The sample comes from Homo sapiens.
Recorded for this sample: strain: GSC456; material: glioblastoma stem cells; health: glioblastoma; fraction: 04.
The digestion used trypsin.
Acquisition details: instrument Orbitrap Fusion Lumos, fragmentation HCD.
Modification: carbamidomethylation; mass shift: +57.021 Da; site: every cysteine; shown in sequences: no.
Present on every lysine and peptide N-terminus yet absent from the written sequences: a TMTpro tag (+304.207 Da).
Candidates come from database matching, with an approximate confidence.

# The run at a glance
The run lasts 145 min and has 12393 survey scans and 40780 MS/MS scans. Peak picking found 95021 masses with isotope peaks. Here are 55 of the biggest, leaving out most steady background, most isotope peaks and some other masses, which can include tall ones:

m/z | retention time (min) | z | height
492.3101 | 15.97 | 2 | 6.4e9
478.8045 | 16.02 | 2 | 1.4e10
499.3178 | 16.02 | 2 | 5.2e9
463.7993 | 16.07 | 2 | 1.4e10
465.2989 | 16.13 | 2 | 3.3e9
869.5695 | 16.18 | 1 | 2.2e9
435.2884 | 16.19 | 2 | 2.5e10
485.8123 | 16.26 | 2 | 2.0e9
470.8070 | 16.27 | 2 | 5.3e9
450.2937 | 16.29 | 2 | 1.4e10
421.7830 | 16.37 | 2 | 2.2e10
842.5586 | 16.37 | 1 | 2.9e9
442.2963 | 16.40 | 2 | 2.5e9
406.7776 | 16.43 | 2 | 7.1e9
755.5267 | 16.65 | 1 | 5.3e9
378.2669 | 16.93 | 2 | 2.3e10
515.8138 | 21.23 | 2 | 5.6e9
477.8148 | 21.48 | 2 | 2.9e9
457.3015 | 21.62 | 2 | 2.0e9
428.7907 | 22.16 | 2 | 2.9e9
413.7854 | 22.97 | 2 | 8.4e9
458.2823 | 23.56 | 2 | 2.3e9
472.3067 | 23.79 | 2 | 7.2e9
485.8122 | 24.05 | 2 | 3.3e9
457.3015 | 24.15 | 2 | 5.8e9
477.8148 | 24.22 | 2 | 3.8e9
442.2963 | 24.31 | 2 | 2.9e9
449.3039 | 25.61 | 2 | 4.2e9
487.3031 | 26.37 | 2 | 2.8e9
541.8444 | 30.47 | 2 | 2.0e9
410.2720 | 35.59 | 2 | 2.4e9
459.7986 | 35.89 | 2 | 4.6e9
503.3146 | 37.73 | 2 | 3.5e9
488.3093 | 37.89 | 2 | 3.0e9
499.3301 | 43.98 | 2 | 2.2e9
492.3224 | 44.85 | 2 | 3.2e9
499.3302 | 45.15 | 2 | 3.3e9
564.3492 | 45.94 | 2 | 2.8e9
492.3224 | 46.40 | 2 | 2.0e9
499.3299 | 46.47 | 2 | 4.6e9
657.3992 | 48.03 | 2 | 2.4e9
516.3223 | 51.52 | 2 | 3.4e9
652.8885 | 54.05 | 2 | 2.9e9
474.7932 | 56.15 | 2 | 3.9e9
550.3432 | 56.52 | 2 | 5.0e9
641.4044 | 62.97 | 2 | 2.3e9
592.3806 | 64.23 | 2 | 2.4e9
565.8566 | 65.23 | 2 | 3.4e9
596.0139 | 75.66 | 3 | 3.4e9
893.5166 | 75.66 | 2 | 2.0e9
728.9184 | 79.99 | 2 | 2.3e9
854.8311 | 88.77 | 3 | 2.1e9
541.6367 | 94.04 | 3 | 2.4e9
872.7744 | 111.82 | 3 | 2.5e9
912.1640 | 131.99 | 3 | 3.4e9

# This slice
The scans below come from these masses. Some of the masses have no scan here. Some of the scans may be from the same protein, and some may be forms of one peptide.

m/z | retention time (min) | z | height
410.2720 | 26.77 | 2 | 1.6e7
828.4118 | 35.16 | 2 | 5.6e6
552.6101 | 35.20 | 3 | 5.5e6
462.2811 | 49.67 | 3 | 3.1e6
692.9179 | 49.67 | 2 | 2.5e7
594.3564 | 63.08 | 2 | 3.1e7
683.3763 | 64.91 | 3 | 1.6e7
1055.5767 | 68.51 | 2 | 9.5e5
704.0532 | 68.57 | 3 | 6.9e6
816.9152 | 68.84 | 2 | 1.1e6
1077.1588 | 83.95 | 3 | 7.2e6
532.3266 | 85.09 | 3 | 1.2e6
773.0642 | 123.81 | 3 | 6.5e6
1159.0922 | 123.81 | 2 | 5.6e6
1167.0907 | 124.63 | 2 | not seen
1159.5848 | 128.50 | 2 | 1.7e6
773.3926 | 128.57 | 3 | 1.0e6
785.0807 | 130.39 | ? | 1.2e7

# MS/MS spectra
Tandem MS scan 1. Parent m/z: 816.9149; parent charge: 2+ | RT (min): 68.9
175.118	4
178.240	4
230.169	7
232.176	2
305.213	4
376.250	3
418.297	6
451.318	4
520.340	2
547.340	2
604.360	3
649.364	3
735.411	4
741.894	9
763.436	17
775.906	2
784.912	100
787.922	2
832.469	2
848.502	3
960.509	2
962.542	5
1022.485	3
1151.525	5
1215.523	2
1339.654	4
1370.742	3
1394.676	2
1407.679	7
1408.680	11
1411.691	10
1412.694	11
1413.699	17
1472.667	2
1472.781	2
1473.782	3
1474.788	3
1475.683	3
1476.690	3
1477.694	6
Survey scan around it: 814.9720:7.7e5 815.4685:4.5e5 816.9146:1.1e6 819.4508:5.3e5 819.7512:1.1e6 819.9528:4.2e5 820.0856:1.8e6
Assigned peaks:
mz,ion
175.118,y1
305.213,cleaved tag
418.297,b1
547.340,b2
735.411,b4
784.912,precursor-CH4SO++
848.502,b5
962.542,b6
1022.485,y9-CH4SO
1151.525,y10-CH4SO
1215.523,y10
Putative IDs:
1) LESTLNYGM[+15.9949]ER, 90%
Source protein: Coatomer subunit beta' (COPB2, P35606)

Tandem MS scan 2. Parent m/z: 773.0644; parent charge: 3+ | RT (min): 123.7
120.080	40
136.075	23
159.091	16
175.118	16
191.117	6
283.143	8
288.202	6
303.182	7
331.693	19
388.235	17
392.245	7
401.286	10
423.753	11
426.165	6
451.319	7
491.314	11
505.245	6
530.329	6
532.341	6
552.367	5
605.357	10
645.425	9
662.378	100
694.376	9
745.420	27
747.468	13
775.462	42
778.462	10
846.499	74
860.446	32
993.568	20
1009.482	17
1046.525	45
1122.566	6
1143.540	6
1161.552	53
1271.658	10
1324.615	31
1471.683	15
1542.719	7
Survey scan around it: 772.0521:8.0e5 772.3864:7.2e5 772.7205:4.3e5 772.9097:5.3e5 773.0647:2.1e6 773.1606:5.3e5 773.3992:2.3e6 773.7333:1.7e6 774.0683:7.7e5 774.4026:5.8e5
Assigned peaks:
mz,ion
120.080,imm. F
136.075,imm. Y
159.091,imm. W
175.118,y1
288.202,y2
392.245,b1
401.286,y3
426.165,internal FYD
491.314,b2
530.329,y4
605.357,b3
662.378,b4
745.420,y6
747.468,a5
775.462,b5
846.499,b6
860.446,y7
993.568,b7
1046.525,y8
1143.540,y9-H2O
1161.552,y9
1271.658,b9
1324.615,y10
1471.683,y11
1542.719,y12
Putative IDs:
1) SVNGLAFYDWDNTELIR, 99%
Source protein: Coatomer subunit beta' (COPB2, P35606)

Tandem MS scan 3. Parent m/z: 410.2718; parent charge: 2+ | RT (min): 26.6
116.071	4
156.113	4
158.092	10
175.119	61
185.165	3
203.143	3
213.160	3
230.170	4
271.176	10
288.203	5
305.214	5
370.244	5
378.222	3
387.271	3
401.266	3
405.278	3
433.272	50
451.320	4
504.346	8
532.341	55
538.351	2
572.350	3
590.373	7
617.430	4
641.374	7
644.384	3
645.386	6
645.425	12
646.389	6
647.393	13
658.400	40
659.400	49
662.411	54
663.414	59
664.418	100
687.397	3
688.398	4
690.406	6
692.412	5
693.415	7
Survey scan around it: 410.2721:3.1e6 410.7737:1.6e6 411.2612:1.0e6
Assigned peaks: none
Putative IDs: unidentified

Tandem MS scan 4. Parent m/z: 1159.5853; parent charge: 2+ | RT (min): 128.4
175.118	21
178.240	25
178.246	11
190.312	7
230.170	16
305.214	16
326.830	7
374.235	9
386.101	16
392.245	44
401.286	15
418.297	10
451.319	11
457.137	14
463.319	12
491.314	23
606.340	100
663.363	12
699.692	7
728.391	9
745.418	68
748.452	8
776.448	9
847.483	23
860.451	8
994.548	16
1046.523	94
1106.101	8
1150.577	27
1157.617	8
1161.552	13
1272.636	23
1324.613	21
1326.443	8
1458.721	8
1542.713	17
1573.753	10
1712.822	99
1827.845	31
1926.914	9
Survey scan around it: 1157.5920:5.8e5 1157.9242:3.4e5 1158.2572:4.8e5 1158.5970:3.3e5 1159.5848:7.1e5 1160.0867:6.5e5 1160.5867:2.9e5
Relative to scan 2, the neutral mass is about 0.98 Da heavier. Recurring here: that scan's y1, y3, y6, y7, y8, y9, y10 and y12. Shifted by that mass: scan 2's b3 to 606.340, b4 to 663.363, b5 to 776.448, b6 to 847.483, b7 to 994.548.
Assigned peaks:
mz,ion
175.118,y1
305.214,cleaved tag
392.245,b1
401.286,y3
463.319,a2
491.314,b2
606.340,b3
663.363,b4
728.391,y6-NH3
745.418,y6
748.452,a5
776.448,b5
847.483,b6
860.451,y7
994.548,b7
1046.523,y8
1150.577,precursor-H2O++
1157.617,b8
1161.552,y9
1272.636,b9
1324.613,y10
1458.721,b10
1542.713,y12
1573.753,b11
1712.822,y14
1827.845,y15
1926.914,y16
Putative IDs:
1) SVN[+0.9840]GLAFYDWDNTELIR, 99%
Source protein: Coatomer subunit beta' (COPB2, P35606)

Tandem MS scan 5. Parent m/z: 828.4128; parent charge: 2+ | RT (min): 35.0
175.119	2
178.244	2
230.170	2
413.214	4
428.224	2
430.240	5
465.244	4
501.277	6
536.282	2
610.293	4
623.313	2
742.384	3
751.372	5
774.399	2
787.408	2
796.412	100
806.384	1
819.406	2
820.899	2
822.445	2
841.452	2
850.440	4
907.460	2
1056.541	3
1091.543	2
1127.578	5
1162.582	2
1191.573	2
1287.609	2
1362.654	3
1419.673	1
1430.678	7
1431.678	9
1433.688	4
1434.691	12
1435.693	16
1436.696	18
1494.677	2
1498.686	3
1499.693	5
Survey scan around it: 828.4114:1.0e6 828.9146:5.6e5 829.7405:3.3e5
Assigned peaks:
mz,ion
175.119,y1
413.214,y4-NH3
430.240,y4
465.244,b1
501.277,y5
536.282,b2
623.313,b3
742.384,y8-CH4SO
751.372,b4
796.412,precursor-CH4SO++
806.384,y8
819.406,precursor-H2O++
822.445,a5
841.452,y9-CH4SO
850.440,b5
907.460,b6
1056.541,y11-CH4SO
1091.543,b8-CH4SO
1127.578,y12-CH4SO
1162.582,b9-CH4SO
1191.573,y12
1362.654,b11-H2O
Putative IDs:
1) CASQVGM[+15.9949]TAPGTR, 99%
Source protein: Calponin-2 (CNN2, Q99439)

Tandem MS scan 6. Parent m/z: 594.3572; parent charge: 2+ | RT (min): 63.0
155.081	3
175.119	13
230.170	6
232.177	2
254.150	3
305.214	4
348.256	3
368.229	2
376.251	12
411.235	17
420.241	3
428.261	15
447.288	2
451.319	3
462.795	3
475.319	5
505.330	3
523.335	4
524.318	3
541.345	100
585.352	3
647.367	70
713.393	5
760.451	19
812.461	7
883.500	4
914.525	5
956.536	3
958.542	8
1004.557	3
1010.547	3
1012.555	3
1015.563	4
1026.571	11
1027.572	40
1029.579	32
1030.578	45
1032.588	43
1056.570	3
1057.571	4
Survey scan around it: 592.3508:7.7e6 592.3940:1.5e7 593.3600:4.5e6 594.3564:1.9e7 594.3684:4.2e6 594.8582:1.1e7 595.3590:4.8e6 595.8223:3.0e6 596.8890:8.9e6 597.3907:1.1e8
Assigned peaks:
mz,ion
155.081,internal PG
175.119,y1
254.150,internal PGV
305.214,cleaved tag
348.256,a1
376.251,b1
411.235,y4-NH3
428.261,y4
475.319,b2
524.318,y5-NH3
541.345,y5
585.352,precursor-H2O++
647.367,b4
713.393,y7
760.451,b5
812.461,y8
914.525,b7
Putative IDs:
1) AVGDIPGVR, 99%
Source protein: Small ribosomal subunit protein uS12 (RPS23, P62266)

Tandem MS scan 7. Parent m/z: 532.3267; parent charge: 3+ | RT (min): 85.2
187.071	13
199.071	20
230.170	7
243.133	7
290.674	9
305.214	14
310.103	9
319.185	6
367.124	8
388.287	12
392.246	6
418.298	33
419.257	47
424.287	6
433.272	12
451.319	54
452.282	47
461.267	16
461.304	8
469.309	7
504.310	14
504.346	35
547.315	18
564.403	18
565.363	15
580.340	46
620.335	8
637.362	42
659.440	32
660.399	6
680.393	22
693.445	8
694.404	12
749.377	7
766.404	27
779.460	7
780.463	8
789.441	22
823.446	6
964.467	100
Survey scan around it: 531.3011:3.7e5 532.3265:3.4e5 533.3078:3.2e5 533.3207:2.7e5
Assigned peaks:
mz,ion
305.214,cleaved tag
419.257,b1
451.319,y1
547.315,b2
564.403,y2
660.399,b3
693.445,y3
789.441,b4
Putative IDs:
1) NQLELELK, 99%
Source protein: Isoform 3 of Protein RUFY3 (RUFY3, Q7L099-3) (or a close relative)

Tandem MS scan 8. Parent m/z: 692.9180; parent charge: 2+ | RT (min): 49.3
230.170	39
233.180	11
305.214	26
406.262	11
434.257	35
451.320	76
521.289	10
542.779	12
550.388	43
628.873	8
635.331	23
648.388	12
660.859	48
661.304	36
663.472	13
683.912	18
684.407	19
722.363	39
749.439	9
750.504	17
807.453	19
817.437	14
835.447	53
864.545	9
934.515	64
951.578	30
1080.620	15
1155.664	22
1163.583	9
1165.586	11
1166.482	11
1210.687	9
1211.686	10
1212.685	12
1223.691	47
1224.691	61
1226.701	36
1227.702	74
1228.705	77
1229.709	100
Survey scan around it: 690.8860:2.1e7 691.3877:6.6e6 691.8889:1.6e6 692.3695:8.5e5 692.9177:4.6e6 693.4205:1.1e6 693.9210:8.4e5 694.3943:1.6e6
Assigned peaks:
mz,ion
305.214,cleaved tag
406.262,a1
434.257,b1
451.320,y1
521.289,b2
550.388,y2
635.331,b3
663.472,y3
683.912,precursor-H2O++
684.407,precursor-NH3++
722.363,b4
750.504,y4
807.453,a5
817.437,b5-H2O
835.447,b5
864.545,y5
934.515,b6
951.578,y6
Putative IDs:
1) ESNSIVK, 99%
Source protein: Coatomer subunit beta' (COPB2, P35606)

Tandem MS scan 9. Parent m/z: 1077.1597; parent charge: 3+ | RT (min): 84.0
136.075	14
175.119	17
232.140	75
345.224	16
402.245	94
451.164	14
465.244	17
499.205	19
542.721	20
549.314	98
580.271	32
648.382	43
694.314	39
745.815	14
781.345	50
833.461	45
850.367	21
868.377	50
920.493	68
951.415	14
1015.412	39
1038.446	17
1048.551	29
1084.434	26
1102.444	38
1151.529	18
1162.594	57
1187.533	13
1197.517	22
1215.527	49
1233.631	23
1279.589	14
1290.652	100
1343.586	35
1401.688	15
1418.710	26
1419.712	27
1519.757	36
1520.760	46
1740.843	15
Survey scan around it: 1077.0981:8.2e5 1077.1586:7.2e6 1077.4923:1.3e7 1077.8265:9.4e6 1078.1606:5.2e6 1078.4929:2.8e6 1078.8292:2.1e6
Assigned peaks:
mz,ion
136.075,imm. Y
175.119,y1
232.140,y2
345.224,y3
402.245,y4
465.244,b1
549.314,y5
580.271,b2
648.382,y6
694.314,b3
781.345,b4
833.461,y8
850.367,b5-H2O
868.377,b5
920.493,y9
951.415,b6-CH4SO
1015.412,b6
1038.446,b7-CH4SO
1048.551,y10
1084.434,b7-H2O
1102.444,b7
1151.529,b8-CH4SO
1162.594,y11
1187.533,a8
1197.517,b8-H2O
1215.527,b8
1233.631,y12
1279.589,b9-CH4SO
1290.652,y13
1343.586,b9
1401.688,y14-NH3
1418.710,y14
1419.712,y14 isotope
1519.757,y15
1520.760,y15 isotope
Putative IDs:
1) CDNSSM[+15.9949]SLQM[+15.9949]GYTQGANQSGQVFGLGR, 99%
Source protein: Calponin-2 (CNN2, Q99439)

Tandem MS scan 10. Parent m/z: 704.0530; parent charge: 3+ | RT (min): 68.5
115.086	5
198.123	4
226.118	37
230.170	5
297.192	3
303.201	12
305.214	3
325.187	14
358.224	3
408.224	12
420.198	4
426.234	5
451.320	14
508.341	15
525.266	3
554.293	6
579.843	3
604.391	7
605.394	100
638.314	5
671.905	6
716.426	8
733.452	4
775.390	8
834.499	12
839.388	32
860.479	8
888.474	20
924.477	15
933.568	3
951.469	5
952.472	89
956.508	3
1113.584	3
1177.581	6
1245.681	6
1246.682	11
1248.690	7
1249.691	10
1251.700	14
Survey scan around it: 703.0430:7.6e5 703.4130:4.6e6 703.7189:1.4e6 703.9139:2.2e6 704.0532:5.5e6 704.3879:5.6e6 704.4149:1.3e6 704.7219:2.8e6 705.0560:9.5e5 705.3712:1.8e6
Assigned peaks:
mz,ion
198.123,internal PQ-CO
226.118,internal PQ
303.201,y3++
305.214,cleaved tag
325.187,internal PQV
426.234,internal PQVT
451.320,y1
508.341,y2
554.293,internal PQVTQ
579.843,y8++
605.394,y3
638.314,b3
716.426,y4-NH3
733.452,y4
775.390,b6-CH4SO
834.499,y5
839.388,b6
888.474,b7-CH4SO
924.477,a7
933.568,y6
952.472,b7
1113.584,b9-CH4SO
1177.581,b9
Putative IDs:
1) M[+15.9949]ADSGGLPQVTQPGK, 99%
Source protein: Protein NDRG4 (NDRG4, Q9ULP0)

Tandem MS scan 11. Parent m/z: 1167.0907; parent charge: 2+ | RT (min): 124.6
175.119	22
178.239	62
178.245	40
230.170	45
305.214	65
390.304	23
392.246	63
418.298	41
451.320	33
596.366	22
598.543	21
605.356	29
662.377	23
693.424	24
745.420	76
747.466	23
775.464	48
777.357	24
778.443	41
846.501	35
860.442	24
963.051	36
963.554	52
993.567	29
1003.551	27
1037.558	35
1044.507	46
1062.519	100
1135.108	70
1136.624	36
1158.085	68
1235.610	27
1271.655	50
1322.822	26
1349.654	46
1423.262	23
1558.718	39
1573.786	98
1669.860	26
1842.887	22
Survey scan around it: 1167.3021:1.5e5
Compared with scan 2, this peptide measures about 16.00 Da heavier. The peaks in common include that scan's b4, b5, b6, b7, b9, y1, y6 and y7. Shifted by that mass: that scan's y8 to 1062.519, y12 to 1558.718.
Assigned peaks:
mz,ion
175.119,y1
305.214,cleaved tag
392.246,b1
605.356,b3
662.377,b4
745.420,y6
747.466,a5
775.464,b5
846.501,b6
860.442,y7
993.567,b7
1044.507,y8-H2O
1062.519,y8
1158.085,precursor-H2O++
1271.655,b9
1558.718,y12
Putative IDs:
1) SVNGLAFYDW[+15.9949]DNTELIR, 90%
Source protein: Coatomer subunit beta' (COPB2, P35606)

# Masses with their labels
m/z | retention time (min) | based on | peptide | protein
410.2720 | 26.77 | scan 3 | unknown | -
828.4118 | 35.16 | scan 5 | CASQVGM[+15.9949]TAPGTR | CNN2
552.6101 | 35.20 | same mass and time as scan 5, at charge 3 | CASQVGM[+15.9949]TAPGTR | CNN2
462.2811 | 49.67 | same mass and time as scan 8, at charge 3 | ESNSIVK | COPB2
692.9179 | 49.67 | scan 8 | ESNSIVK | COPB2
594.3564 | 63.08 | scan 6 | AVGDIPGVR | RPS23
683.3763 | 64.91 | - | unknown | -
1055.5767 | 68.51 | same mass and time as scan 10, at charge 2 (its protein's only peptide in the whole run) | M[+15.9949]ADSGGLPQVTQPGK | NDRG4 (rests on one peptide)
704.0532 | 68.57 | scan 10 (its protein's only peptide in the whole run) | M[+15.9949]ADSGGLPQVTQPGK | NDRG4 (rests on one peptide)
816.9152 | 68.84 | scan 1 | LESTLNYGM[+15.9949]ER | COPB2
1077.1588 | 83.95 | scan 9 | CDNSSM[+15.9949]SLQM[+15.9949]GYTQGANQSGQVFGLGR | CNN2
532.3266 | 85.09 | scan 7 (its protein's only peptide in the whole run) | NQLELELK | RUFY3 (or a close relative) (rests on one peptide)
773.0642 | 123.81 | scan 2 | SVNGLAFYDWDNTELIR | COPB2
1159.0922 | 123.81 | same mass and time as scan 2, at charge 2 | SVNGLAFYDWDNTELIR | COPB2
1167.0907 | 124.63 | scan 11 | SVNGLAFYDW[+15.9949]DNTELIR | COPB2
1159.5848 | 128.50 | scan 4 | SVN[+0.9840]GLAFYDWDNTELIR | COPB2
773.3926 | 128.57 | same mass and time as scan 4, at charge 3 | SVN[+0.9840]GLAFYDWDNTELIR | COPB2
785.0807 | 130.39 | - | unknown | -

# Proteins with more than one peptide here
- Scans 1, 2, 4, 8 and 11: 3 peptides of Coatomer subunit beta' (COPB2, P35606). These scans cover residues 263-273, 407-413 and 443-459 of its 906 residues.
- Scans 5 and 9: 2 peptides of Calponin-2 (CNN2, Q99439). These scans cover residues 215-227 and 240-266 of its 309 residues.